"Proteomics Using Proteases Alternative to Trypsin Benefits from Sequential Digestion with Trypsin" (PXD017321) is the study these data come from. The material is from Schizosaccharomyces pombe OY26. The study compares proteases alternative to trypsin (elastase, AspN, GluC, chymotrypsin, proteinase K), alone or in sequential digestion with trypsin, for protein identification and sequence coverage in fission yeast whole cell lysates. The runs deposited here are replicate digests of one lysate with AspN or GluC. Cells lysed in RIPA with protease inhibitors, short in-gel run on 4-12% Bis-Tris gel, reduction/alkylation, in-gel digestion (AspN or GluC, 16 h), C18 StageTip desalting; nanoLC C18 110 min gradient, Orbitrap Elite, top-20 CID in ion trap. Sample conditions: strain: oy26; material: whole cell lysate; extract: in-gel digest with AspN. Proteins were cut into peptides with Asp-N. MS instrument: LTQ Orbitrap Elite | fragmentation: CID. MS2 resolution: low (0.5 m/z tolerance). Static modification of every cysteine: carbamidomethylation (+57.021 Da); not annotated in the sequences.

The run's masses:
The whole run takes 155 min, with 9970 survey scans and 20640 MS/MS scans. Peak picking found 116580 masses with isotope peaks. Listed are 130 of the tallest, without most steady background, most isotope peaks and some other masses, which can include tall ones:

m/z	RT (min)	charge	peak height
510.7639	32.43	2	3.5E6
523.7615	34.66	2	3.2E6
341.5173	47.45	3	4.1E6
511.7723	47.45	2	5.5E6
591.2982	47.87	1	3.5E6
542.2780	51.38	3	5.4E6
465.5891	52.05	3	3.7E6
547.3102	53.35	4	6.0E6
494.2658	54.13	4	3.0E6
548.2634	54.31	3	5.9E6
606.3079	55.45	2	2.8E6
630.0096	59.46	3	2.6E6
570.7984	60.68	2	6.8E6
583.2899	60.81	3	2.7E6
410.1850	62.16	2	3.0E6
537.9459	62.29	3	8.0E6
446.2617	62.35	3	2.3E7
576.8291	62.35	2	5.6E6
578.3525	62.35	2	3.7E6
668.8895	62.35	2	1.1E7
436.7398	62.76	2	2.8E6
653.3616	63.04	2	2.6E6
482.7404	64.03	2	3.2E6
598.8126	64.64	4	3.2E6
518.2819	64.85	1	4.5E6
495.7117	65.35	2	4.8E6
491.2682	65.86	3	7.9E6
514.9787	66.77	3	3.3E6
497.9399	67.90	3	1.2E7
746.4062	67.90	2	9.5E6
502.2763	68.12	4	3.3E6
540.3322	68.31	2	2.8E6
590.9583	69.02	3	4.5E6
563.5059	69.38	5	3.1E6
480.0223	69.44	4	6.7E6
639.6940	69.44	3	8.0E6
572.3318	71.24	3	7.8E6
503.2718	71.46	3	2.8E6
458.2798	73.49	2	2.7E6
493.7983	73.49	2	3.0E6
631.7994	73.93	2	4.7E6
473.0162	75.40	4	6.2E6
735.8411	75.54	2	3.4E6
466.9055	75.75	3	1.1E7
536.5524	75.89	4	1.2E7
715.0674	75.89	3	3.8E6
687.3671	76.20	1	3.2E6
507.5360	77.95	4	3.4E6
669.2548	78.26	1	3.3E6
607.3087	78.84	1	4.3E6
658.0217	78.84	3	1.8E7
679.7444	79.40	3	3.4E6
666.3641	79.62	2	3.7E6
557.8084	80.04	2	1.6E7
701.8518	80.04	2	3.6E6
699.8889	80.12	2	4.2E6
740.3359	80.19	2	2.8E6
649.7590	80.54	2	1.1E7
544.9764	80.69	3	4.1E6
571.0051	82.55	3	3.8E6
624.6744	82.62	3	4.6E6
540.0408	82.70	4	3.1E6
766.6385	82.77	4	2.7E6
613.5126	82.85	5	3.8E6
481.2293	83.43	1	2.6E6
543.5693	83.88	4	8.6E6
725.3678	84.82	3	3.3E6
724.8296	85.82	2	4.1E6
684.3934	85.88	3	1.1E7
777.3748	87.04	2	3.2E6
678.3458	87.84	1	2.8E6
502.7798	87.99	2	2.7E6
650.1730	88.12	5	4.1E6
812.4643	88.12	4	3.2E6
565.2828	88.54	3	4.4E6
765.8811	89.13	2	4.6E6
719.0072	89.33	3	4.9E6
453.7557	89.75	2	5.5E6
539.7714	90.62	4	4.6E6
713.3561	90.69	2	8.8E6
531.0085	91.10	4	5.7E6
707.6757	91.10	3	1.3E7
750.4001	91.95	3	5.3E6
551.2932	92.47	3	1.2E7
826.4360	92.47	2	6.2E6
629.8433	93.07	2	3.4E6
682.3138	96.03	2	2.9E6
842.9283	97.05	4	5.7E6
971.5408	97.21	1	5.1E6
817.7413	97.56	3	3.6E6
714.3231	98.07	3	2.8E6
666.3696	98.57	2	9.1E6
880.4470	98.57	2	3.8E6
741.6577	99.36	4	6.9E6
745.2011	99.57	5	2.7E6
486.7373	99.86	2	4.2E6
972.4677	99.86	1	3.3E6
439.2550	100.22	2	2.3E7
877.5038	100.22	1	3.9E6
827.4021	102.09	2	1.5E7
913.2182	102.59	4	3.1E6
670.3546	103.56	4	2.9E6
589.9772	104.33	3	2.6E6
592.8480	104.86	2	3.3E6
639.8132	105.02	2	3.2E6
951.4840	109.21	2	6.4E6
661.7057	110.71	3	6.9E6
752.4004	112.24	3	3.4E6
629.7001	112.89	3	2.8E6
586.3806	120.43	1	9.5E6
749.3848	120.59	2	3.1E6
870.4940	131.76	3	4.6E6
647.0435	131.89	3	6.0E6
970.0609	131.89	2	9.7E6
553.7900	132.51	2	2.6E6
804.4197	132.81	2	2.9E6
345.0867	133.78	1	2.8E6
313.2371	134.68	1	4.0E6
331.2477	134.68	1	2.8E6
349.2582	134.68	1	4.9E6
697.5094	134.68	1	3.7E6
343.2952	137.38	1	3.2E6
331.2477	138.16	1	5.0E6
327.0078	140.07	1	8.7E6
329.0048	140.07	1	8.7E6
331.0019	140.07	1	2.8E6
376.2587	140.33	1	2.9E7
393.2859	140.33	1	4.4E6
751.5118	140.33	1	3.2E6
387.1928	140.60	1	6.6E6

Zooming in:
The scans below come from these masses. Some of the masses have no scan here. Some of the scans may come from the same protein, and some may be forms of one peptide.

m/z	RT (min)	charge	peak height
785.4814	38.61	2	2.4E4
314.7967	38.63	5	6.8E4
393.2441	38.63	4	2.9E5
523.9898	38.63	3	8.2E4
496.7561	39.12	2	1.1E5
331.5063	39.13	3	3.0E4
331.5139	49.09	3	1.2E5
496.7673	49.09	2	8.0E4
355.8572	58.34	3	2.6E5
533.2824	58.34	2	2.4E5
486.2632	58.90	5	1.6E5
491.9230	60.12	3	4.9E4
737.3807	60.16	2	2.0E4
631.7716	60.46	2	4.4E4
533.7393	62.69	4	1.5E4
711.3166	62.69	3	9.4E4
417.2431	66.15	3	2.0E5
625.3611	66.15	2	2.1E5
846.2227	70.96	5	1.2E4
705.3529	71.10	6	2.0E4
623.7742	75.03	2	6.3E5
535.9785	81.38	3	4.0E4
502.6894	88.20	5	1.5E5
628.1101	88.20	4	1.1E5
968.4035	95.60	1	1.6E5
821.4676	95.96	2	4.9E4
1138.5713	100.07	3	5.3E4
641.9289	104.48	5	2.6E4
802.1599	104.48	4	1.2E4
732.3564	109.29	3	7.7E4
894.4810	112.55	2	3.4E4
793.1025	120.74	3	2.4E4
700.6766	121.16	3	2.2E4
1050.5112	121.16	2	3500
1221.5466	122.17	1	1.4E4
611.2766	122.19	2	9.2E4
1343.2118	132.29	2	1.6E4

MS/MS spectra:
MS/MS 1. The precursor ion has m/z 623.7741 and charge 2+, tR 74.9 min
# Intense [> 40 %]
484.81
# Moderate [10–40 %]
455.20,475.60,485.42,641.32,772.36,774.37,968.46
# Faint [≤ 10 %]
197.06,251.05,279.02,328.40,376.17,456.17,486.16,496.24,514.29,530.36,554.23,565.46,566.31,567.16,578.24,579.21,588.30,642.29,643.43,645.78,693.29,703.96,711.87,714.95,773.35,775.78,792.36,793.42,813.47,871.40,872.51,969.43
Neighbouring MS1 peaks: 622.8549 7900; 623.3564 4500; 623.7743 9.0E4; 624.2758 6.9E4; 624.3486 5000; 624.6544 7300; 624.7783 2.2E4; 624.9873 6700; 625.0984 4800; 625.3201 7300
Match: DYPVMSVPSDH
Certainty: near certain, 99%
From: Glucose-6-phosphate 1-dehydrogenase (zwf1, O00091)
Labelled peaks:
251.05,a2
279.02,b2
376.17,b3
455.20,y4
456.17,y4 13C
475.60,y9-18(2+)
484.81,y9(2+)
554.23,y5
578.24,a5
588.30,b5-18
641.32,y6
642.29,y6 13C
693.29,b6
772.36,y7
773.35,y7 13C
774.37,b7-18
792.36,b7
793.42,b7 13C
968.46,y9
969.43,y9 13C

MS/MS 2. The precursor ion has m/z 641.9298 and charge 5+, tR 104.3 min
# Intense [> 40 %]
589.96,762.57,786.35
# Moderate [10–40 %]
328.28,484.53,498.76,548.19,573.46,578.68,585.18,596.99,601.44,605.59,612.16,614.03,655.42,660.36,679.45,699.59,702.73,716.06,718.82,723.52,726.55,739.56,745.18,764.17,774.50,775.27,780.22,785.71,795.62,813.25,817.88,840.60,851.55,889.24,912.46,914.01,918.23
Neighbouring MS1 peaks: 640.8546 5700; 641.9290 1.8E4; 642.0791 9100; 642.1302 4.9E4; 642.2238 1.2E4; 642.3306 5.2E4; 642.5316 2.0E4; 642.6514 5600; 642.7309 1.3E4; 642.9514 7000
Match: DHYLGKEMVQNLVHLRFCNPVISHLW
Certainty: very likely, 90%
From: Glucose-6-phosphate 1-dehydrogenase (zwf1, O00091)
Labelled peaks:
328.28,y5(2+)
601.44,b10(2+)
655.42,y5
785.71,b19(3+)
851.55,y7

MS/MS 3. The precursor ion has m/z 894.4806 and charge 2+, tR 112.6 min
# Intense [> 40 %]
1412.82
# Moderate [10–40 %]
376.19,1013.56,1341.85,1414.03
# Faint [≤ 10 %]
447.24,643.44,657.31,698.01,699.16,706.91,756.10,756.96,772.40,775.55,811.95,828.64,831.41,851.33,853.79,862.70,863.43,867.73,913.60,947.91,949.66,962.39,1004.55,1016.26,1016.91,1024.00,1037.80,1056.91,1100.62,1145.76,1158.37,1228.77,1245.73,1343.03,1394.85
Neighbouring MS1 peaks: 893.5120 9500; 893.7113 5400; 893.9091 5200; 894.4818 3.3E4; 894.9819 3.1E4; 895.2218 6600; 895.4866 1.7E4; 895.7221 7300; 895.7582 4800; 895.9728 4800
Match: DLKSAQELQSQLAPLF
Certainty: near certain, 99%
From: Glucose-6-phosphate 1-dehydrogenase (zwf1, O00091)
Labelled peaks:
376.19,y3
447.24,y4
643.44,b6
772.40,b7
775.55,y7
811.95,b15(2+)
1013.56,b9
1100.62,b10
1145.76,y10
1228.77,b11
1341.85,b12
1343.03,b12 13C
1394.85,b13-18
1412.82,b13

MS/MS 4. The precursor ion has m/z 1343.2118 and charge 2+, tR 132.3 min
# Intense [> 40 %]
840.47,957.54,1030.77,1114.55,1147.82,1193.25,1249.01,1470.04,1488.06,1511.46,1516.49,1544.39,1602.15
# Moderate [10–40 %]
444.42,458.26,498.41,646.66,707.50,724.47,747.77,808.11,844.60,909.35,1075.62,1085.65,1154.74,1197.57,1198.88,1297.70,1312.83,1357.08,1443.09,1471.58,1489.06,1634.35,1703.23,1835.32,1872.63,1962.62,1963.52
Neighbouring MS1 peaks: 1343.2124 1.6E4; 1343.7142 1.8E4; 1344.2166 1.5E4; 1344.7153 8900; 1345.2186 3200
Match: DIVQNHLVQILTLLTMETPTTFSA
Certainty: toss-up, 60%
From: Glucose-6-phosphate 1-dehydrogenase (zwf1, O00091), if the peptide is right
Labelled peaks:
707.50,b6
724.47,y7
1030.77,b9-17
1085.65,y10
1198.88,y11
1357.08,b12-18
1470.04,b13-18
1488.06,b13
1489.06,b13 13C

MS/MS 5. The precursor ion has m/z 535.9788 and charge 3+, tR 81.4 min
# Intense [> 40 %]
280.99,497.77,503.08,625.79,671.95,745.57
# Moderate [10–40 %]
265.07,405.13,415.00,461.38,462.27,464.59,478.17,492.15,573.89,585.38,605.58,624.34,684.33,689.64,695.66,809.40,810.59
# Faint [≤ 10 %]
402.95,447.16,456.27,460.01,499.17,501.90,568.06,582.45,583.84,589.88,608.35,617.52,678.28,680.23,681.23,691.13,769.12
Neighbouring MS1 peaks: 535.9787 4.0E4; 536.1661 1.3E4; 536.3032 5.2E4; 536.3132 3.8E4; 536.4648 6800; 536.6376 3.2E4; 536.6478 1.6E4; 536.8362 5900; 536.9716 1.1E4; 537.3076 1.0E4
Match: DLKDIVLGQYVKSK
Certainty: near certain, 99%
From: Glucose-6-phosphate 1-dehydrogenase (zwf1, O00091)
Labelled peaks:
405.13,y7(2+)
460.01,y12(3+)
461.38,y4
497.77,y13(3+)
568.06,y10(2+)
585.38,b5
624.34,y5
625.79,y11(2+)
684.33,b6
689.64,y12(2+)
809.40,y7
810.59,y7 13C

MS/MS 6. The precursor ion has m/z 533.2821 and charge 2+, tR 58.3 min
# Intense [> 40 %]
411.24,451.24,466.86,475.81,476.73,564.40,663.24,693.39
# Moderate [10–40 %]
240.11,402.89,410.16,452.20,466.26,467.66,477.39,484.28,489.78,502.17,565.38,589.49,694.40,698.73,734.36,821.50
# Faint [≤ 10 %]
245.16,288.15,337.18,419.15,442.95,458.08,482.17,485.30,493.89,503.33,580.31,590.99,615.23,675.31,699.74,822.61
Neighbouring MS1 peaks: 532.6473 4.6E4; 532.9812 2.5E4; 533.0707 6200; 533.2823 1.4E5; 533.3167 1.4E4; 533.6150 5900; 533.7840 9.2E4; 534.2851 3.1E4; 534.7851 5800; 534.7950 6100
Match: DEKEIYRI
Certainty: near certain, 99%
From: Glucose-6-phosphate 1-dehydrogenase (zwf1, O00091)
Labelled peaks:
245.16,b2
288.15,y2
411.24,y6(2+)
451.24,y3
452.20,y3 13C
475.81,y7(2+)
484.28,b4-18
502.17,b4
503.33,b4 13C
564.40,y4
565.38,y4 13C
615.23,b5
675.31,y5-18
693.39,y5
694.40,y5 13C
821.50,y6
822.61,y6 13C

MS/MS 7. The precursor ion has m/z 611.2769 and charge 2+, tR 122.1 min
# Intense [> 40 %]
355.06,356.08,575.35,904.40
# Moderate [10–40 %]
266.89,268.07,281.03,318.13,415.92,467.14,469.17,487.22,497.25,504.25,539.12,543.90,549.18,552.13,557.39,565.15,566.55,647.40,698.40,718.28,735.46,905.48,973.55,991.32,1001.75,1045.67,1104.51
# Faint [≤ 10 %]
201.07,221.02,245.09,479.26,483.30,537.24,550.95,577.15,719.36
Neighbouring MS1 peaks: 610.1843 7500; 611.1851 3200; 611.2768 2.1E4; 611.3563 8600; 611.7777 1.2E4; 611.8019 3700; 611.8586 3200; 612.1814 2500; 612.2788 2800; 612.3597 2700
Match: DELECAWSLV
Certainty: near certain, 99%
From: Glucose-6-phosphate 1-dehydrogenase (zwf1, O00091)
Labelled peaks:
245.09,b2
318.13,y3
469.17,b4-18
487.22,b4
504.25,y4
575.35,y5
647.40,b5
718.28,b6
719.36,b6 13C
735.46,y6
904.40,b7
905.48,b7 13C
991.32,b8
1104.51,b9

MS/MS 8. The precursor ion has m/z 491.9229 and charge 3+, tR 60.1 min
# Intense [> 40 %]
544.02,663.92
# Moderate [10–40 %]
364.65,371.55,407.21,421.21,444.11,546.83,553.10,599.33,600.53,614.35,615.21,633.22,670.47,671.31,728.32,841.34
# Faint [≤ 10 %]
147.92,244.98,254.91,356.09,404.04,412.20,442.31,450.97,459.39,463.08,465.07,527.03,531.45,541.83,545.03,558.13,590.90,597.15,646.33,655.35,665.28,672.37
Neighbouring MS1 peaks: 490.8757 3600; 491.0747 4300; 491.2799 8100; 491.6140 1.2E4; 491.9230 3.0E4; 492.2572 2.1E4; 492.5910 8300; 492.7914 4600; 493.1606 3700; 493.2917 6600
Match: DRITQNIKIDEE
Certainty: near certain, 99%
From: Glucose-6-phosphate 1-dehydrogenase (zwf1, O00091)
Labelled peaks:
147.92,y1
364.65,b6(2+) or y6-18(2+)
412.20,b7-18(2+)
421.21,b7(2+)
541.83,b9(2+)
597.15,b5-17
599.33,b10(2+)
614.35,b5
633.22,y5
655.35,b11-17(2+) or b11-18(2+)
663.92,b11(2+)
728.32,b6
841.34,b7

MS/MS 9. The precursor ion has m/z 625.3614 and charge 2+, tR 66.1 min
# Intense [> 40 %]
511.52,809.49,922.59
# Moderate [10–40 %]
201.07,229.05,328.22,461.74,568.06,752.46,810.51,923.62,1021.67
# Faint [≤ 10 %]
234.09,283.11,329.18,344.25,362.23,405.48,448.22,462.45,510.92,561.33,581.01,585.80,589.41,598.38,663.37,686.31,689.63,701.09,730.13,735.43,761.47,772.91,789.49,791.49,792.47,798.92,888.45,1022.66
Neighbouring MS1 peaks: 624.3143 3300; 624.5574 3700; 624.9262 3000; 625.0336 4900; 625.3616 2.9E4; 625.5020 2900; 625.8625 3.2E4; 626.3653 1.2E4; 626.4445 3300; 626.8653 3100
Against scan 5, this peptide measures about 356.21 Da lighter. The peaks in common include scan 5's y7, y7(2+) and y10(2+). Moved by the same mass, divided by the ion's charge: scan 5's b5 to 229.05 (b2 here), b6 to 328.22 (b3 here), y12(2+) to 511.52 (y9(2+) here).
Match: DIVLGQYVKSK
Certainty: near certain, 99%
From: Glucose-6-phosphate 1-dehydrogenase (zwf1, O00091)
Labelled peaks:
201.07,a2
229.05,b2
234.09,y2
328.22,b3
344.25,y3-18
362.23,y3
405.48,y7(2+)
461.74,y8(2+)
511.52,y9(2+)
568.06,y10(2+)
598.38,a6
735.43,y6-17
752.46,y6
761.47,a7
789.49,b7
791.49,y7-18
809.49,y7
810.51,y7 13C
888.45,b8
922.59,y8
923.62,y8 13C
1021.67,y9
1022.66,y9 13C

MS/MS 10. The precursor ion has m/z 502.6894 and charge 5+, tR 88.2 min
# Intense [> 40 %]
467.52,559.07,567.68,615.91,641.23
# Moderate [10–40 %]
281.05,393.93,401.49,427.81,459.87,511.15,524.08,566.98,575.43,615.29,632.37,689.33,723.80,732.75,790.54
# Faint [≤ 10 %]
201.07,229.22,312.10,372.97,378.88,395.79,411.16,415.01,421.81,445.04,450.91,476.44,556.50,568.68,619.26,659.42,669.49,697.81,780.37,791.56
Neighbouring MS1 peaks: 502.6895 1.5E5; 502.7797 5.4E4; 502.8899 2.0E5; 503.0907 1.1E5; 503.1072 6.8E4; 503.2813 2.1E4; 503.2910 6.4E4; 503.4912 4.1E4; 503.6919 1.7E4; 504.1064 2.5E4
Match: DLSKKKTFPALFSLFSEGRLPK
Certainty: very likely, 90%
From: Glucose-6-phosphate 1-dehydrogenase (zwf1, O00091)
Labelled peaks:
201.07,a2
229.22,b2
393.93,y7(2+)
401.49,b7(2+)
427.81,y11(3+)
467.52,y8(2+)
559.07,b10(2+)
567.68,y10(2+)
575.43,b15(3+)
615.29,b11(2+)
641.23,y11(2+)
732.75,b13(2+) or y13(2+)

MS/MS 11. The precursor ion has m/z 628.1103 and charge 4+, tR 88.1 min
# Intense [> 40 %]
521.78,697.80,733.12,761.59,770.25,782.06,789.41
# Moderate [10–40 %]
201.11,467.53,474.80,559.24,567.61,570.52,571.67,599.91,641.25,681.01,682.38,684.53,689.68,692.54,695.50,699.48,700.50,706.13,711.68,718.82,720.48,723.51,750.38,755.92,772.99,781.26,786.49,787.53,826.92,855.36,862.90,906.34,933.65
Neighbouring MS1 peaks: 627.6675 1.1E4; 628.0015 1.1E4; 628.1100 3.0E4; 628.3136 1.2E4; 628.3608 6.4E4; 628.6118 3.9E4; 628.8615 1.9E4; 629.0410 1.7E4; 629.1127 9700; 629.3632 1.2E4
Match: DLSKKKTFPALFSLFSEGRLPK
Certainty: near certain, 99%
From: Glucose-6-phosphate 1-dehydrogenase (zwf1, O00091)
Labelled peaks:
201.11,a2
467.53,y8(2+)
474.80,b8(2+)
521.78,y14(3+)
567.61,y10(2+)
570.52,y5 or y15(3+)
682.38,b6-18 or y6-17
697.80,y12(2+)
699.48,y6
723.51,b13-18(2+)
733.12,y13(2+)
761.59,y20(3+)
786.49,y7
787.53,y7 13C
789.41,b14(2+)
855.36,y15(2+)
862.90,b15(2+)
906.34,b16(2+)
933.65,y8

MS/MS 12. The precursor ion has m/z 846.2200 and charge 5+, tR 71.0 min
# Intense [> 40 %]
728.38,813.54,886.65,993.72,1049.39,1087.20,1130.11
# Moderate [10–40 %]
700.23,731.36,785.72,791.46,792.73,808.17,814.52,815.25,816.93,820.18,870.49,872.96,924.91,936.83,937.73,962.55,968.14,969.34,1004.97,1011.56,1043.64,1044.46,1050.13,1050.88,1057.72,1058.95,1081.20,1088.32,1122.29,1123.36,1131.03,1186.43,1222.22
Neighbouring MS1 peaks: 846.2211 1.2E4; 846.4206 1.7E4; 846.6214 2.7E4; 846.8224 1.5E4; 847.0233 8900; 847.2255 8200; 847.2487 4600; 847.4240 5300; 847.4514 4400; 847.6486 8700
Match: DRITQNIKIDEEDSQAKEKLEEFKKRCSYYRGSY
Certainty: very likely, 90%
From: Glucose-6-phosphate 1-dehydrogenase (zwf1, O00091)
Labelled peaks:
728.38,b12(2+) or b6
785.72,b13(2+) or b20(3+)
808.17,y6
886.65,y21(3+)
924.91,y22(3+)
936.83,y14(2+)
1049.39,y25(3+)
1057.72,b18(2+)
1122.29,y17(2+)
1186.43,y18(2+)

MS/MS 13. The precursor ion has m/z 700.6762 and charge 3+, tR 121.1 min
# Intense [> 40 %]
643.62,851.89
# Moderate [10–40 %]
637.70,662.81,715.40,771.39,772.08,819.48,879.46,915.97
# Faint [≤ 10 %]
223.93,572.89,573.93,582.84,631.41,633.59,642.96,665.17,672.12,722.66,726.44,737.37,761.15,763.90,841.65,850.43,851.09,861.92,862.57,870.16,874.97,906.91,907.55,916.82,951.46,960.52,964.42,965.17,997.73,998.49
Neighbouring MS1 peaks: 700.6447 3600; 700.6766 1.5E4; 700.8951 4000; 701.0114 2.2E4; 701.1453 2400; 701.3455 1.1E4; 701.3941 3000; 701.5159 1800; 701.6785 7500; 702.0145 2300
Match: DGPECLYSFLKKFGYIY
Certainty: very likely, 90%
From: Glucose-6-phosphate 1-dehydrogenase (zwf1, O00091)
Labelled peaks:
582.84,b10-18(2+)
633.59,y10(2+)
637.70,y15-18(3+) or y15-17(3+)
643.62,y15(3+)
672.12,b6
771.39,y12(2+)
851.89,y13(2+)
915.97,y14(2+)
964.42,y15(2+)

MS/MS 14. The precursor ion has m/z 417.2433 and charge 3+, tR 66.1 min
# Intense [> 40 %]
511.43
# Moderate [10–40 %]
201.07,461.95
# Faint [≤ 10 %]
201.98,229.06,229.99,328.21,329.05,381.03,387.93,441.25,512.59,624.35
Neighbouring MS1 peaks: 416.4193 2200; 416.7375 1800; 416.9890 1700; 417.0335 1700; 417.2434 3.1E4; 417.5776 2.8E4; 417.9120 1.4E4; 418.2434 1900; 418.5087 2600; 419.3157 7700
The same neutral mass as scan 9, at another charge and at about the same time. The peaks in common include that scan's b2, b3, y8(2+) and y9(2+).
Match: DIVLGQYVKSK
Certainty: very likely, 90%
From: Glucose-6-phosphate 1-dehydrogenase (zwf1, O00091)
Labelled peaks:
201.07,a2
229.06,b2
328.21,b3
461.95,y8(2+)
511.43,y9(2+)
624.35,y5

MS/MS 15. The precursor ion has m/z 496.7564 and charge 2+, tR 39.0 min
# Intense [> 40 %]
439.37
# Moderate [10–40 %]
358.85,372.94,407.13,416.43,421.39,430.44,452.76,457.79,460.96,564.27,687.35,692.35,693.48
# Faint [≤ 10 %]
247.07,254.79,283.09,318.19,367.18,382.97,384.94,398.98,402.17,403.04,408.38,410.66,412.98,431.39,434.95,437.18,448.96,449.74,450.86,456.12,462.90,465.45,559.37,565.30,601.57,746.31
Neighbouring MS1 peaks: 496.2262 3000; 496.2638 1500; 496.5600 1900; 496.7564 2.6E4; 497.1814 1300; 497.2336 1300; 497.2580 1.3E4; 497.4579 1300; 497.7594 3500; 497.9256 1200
Match: DGKKPGYLD
Certainty: near certain, 99%
From: Glucose-6-phosphate 1-dehydrogenase (zwf1, O00091)
Labelled peaks:
247.07,y2
283.09,b3-18
430.44,b8(2+) or y8-18(2+)
439.37,y8(2+)
564.27,y5
692.35,y6
693.48,y6 13C
746.31,b7

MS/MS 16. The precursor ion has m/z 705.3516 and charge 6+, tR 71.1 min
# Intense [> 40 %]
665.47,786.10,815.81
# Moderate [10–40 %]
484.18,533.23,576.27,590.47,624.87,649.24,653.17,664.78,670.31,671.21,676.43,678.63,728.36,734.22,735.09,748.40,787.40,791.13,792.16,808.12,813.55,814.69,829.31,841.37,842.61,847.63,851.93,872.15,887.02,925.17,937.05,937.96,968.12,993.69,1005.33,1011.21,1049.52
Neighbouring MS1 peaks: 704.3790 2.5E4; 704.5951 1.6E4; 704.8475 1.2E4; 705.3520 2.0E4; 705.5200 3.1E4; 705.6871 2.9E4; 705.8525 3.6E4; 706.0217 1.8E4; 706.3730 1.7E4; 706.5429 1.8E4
Match: DRITQNIKIDEEDSQAKEKLEEFKKRCSYYRGSY
Certainty: very likely, 90%
From: Glucose-6-phosphate 1-dehydrogenase (zwf1, O00091)
Labelled peaks:
670.31,y10(2+)
728.36,b6 or b12(2+)
786.10,b13(2+) or b20(3+)
791.13,y18(3+)
808.12,y6 or y12(2+)
814.69,y19(3+)
829.31,b14(2+)
841.37,b7
937.05,y14(2+)

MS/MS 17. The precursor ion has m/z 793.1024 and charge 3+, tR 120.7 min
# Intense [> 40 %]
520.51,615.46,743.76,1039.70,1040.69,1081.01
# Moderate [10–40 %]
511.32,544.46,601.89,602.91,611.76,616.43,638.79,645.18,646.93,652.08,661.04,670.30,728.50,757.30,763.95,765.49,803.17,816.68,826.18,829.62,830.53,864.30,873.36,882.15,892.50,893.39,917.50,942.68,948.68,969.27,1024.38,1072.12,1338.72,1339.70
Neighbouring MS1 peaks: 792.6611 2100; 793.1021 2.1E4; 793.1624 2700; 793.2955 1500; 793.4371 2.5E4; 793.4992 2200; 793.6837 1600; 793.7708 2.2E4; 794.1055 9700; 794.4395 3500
Match: DRLWSSFPVSYPLTLANVLAK
Certainty: near certain, 99%
From: Cell wall integrity protein scw1 (scw1, O74452)
Labelled peaks:
520.51,y10(2+)
544.46,y5
601.89,y11(2+)
615.46,y6
616.43,y6 13C
661.04,b11-18(2+)
670.30,b11(2+)
728.50,y7
743.76,y14(2+)
829.62,y8
830.53,y8 13C
882.15,b15(2+)
892.50,b7
893.39,b7 13C
917.50,b16(2+)
942.68,y9
1024.38,b18(2+)
1039.70,y10
1040.69,y10 13C
1081.01,b19(2+)
1338.72,b11
1339.70,b11 13C

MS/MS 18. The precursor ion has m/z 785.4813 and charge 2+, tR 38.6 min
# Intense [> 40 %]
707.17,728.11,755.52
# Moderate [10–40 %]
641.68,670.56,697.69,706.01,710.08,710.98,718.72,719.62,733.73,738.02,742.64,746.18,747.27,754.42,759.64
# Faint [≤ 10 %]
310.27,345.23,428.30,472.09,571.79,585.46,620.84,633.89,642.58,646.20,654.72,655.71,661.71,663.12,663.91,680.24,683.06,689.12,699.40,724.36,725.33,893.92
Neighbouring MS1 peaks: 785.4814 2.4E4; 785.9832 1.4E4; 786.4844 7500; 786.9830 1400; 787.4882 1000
Match: DEKVKVLRRTRLG
Certainty: very likely, 90%
From: Glucose-6-phosphate 1-dehydrogenase (zwf1, O00091)
Labelled peaks:
428.30,y4-18
472.09,b4
585.46,y5-17
699.40,b6
728.11,y12(2+)

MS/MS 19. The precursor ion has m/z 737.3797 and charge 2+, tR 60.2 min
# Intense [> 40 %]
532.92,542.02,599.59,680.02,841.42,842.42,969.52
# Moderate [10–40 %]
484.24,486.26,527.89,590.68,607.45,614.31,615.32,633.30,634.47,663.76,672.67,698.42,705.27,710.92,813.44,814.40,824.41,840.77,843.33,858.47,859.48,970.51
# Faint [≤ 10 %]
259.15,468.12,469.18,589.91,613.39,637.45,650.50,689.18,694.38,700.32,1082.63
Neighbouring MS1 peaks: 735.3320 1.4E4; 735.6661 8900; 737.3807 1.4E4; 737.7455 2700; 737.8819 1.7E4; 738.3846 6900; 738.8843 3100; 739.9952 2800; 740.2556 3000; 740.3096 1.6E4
The same neutral mass as scan 8, in a different charge state and at about the same time. The peaks in common include that scan's b5, b7, b9(2+), b10(2+) and y5.
Match: DRITQNIKIDEE
Certainty: near certain, 99%
From: Glucose-6-phosphate 1-dehydrogenase (zwf1, O00091)
Labelled peaks:
259.15,y2-18
468.12,b4-18
469.18,b4-17
486.26,b4
542.02,b9(2+)
599.59,b10(2+)
614.31,b5
633.30,y5
634.47,y5 13C
680.02,y11(2+)
700.32,a6
824.41,b7-17
841.42,b7
842.42,b7 13C
969.52,b8
1082.63,b9

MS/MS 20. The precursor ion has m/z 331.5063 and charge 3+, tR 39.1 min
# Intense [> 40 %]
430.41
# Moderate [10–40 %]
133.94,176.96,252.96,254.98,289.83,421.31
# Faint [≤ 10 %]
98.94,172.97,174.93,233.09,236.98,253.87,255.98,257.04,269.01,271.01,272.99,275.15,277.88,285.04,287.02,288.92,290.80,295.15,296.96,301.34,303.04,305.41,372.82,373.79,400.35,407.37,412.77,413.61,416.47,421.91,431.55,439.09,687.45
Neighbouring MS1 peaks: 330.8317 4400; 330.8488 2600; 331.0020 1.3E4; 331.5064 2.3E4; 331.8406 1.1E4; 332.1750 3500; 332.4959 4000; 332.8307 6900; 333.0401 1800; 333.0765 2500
Match: DGKKPGYLD
Certainty: very likely, 95%
From: Glucose-6-phosphate 1-dehydrogenase (zwf1, O00091)
Labelled peaks:
133.94,y1
172.97,b2
254.98,b5-18(2+)
301.34,b3
421.31,b8-18(2+)
430.41,b8(2+)

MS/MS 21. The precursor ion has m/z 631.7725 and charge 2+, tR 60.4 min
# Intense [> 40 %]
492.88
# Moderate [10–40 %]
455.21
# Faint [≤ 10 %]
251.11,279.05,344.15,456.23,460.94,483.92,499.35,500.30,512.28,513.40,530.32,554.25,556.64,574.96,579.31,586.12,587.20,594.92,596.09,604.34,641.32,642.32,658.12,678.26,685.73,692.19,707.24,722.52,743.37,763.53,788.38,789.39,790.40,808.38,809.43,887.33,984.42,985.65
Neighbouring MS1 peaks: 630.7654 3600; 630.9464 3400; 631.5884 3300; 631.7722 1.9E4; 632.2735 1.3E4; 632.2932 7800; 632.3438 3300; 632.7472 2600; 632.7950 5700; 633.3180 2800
Compared with scan 1, this peptide measures about 16.00 Da heavier. Shared peaks include that scan's b2, y4, y5 and y6. Moved by the same mass, divided by the ion's charge: that scan's b7 to 808.38, y7 to 788.38, y9 to 984.42, y9(2+) to 492.88.
Match: DYPVM[Oxidation]SVPSDH
Certainty: near certain, 99%
From: Glucose-6-phosphate 1-dehydrogenase (zwf1, O00091)
Labelled peaks:
251.11,a2
279.05,b2
455.21,y4
456.23,y4 13C
492.88,y9(2+)
554.25,y5
604.34,b5-18
641.32,y6
642.32,y6 13C
788.38,y7
789.39,y7 13C
790.40,b7-18
808.38,b7
809.43,b7 13C
984.42,y9

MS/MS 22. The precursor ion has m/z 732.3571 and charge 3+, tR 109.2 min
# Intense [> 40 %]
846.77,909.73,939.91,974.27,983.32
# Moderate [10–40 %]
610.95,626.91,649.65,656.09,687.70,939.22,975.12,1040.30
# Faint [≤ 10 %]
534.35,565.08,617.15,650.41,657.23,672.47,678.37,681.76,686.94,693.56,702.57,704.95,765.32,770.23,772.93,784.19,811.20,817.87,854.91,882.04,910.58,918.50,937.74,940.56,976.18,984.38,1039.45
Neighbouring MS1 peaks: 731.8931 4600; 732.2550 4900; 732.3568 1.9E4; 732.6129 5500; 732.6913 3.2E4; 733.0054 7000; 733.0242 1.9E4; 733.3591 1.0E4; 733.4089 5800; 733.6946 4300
Match: DQSRFARIDELECAWSLV
Certainty: near certain, 99%
From: Glucose-6-phosphate 1-dehydrogenase (zwf1, O00091)
Labelled peaks:
626.91,b15(3+)
811.20,b13(2+)
846.77,b14(2+)
854.91,y14(2+)
939.91,b15(2+)
974.27,b16-18(2+) or b8
983.32,b16(2+)
1039.45,b17(2+)
1040.30,y17(2+)

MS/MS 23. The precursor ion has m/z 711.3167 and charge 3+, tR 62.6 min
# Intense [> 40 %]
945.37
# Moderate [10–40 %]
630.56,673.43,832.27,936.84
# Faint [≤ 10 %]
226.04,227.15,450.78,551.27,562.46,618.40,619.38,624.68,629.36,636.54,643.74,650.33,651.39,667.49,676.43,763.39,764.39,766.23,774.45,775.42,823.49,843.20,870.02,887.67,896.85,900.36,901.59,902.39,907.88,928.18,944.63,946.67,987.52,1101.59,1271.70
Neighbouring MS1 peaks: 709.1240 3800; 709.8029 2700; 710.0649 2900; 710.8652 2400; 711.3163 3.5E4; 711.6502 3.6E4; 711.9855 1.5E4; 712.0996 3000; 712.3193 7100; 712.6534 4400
Match: DKPEDFEGLNSHLCEREG
Certainty: near certain, 99%
From: Glucose-6-phosphate 1-dehydrogenase (zwf1, O00091)
Labelled peaks:
226.04,b2-18
630.56,y16(3+)
636.54,y11(2+)
650.33,y5
651.39,y5 13C
673.43,y17(3+)
676.43,b12-18(2+)
763.39,y6
764.39,y6 13C
774.45,y13(2+)
832.27,y14(2+)
896.85,y15(2+)
936.84,y16-17(2+)
945.37,y16(2+)
1101.59,y9
1271.70,y11

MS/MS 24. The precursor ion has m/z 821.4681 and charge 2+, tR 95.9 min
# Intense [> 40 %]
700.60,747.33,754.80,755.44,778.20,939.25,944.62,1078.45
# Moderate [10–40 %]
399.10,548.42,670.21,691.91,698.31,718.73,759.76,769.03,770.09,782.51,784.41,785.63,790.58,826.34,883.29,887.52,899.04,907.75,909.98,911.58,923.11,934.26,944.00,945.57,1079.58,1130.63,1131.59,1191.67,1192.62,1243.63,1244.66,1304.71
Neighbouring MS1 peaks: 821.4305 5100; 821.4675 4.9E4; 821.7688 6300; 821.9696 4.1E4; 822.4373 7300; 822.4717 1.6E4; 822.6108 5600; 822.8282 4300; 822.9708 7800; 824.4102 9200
Match: [Acetyl]-AERLSVGALRIINTS
Certainty: near certain, 99%
From: Replication factor A protein 1 (ssb1, Q92372)
Labelled peaks:
399.10,b3
548.42,b10(2+)
698.31,b6
700.60,y13(2+)
755.44,b7
769.03,b14(2+)
826.34,b8
887.52,y8
944.62,y9
945.57,y9 13C
1130.63,y11
1131.59,y11 13C
1191.67,b11-17
1192.62,b11-17 13C
1243.63,y12
1244.66,y12 13C
1304.71,b12-17

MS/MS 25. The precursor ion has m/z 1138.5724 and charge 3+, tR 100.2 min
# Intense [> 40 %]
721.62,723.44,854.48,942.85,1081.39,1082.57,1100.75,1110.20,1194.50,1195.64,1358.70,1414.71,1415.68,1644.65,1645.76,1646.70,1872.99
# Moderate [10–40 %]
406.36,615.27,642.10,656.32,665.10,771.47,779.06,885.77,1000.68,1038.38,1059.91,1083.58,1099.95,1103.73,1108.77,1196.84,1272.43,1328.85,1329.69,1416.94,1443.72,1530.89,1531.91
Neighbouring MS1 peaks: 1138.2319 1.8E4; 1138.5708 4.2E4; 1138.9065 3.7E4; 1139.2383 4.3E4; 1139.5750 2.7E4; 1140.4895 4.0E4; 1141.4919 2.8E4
Match: unassigned

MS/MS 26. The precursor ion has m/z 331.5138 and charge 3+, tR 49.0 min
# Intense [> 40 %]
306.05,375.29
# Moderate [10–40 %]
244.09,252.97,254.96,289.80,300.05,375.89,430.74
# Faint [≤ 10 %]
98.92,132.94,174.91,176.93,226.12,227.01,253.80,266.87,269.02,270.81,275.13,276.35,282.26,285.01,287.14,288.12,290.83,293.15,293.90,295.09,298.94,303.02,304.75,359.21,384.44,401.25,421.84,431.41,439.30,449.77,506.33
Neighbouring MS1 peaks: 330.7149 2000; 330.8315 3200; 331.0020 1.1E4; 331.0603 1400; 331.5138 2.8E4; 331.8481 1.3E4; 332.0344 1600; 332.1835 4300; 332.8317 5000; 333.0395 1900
Match: DQSRFARI
Certainty: near certain, 99%
From: Glucose-6-phosphate 1-dehydrogenase (zwf1, O00091)
Labelled peaks:
226.12,b2-18
244.09,b2 or b4(2+)
359.21,y3
375.29,y6(2+)
506.33,y4

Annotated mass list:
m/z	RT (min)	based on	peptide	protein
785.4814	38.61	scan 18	DEKVKVLRRTRLG	zwf1
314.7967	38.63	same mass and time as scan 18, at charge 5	DEKVKVLRRTRLG	zwf1
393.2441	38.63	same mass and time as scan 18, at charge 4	DEKVKVLRRTRLG	zwf1
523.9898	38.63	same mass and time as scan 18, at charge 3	DEKVKVLRRTRLG	zwf1
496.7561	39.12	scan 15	DGKKPGYLD	zwf1
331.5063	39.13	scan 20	DGKKPGYLD	zwf1
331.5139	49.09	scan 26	DQSRFARI	zwf1
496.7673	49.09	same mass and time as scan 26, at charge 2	DQSRFARI	zwf1
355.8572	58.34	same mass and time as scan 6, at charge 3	DEKEIYRI	zwf1
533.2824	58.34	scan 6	DEKEIYRI	zwf1
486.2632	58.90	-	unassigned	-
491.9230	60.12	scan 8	DRITQNIKIDEE	zwf1
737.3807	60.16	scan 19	DRITQNIKIDEE	zwf1
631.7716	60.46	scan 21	DYPVM[Oxidation]SVPSDH	zwf1
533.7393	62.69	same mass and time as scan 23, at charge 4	DKPEDFEGLNSHLCEREG	zwf1
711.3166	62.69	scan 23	DKPEDFEGLNSHLCEREG	zwf1
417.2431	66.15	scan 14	DIVLGQYVKSK	zwf1
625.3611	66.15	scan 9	DIVLGQYVKSK	zwf1
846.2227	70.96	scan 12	DRITQNIKIDEEDSQAKEKLEEFKKRCSYYRGSY	zwf1
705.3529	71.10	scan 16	DRITQNIKIDEEDSQAKEKLEEFKKRCSYYRGSY	zwf1
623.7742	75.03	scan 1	DYPVMSVPSDH	zwf1
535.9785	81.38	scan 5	DLKDIVLGQYVKSK	zwf1
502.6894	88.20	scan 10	DLSKKKTFPALFSLFSEGRLPK	zwf1
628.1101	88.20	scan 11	DLSKKKTFPALFSLFSEGRLPK	zwf1
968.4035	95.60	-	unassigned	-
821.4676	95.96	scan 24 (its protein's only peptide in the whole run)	[Acetyl]-AERLSVGALRIINTS	ssb1 (rests on one peptide)
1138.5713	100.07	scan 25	unassigned	-
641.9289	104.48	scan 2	DHYLGKEMVQNLVHLRFCNPVISHLW	zwf1
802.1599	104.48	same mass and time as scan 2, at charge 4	DHYLGKEMVQNLVHLRFCNPVISHLW	zwf1
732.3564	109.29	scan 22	DQSRFARIDELECAWSLV	zwf1
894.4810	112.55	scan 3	DLKSAQELQSQLAPLF	zwf1
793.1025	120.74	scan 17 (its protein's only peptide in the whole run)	DRLWSSFPVSYPLTLANVLAK	scw1 (rests on one peptide)
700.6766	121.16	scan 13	DGPECLYSFLKKFGYIY	zwf1
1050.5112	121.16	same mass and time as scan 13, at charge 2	DGPECLYSFLKKFGYIY	zwf1
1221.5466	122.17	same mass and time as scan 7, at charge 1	DELECAWSLV	zwf1
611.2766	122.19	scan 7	DELECAWSLV	zwf1
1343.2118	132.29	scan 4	DIVQNHLVQILTLLTMETPTTFSA (uncertain)	zwf1, if the peptide is right

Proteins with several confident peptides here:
- Scans 1, 2, 3, 5, 6, 7, 8, 9, 10, 11, 12, 13, 14, 15, 16, 18, 19, 20, 21, 22, 23 and 26: 16 peptides of Glucose-6-phosphate 1-dehydrogenase (zwf1, O00091). These scans cover residues 22-43, 62-113, 160-209, 270-305, 428-445, 467-483 and 490-500 of its 500 residues. Scan 4 may belong here too.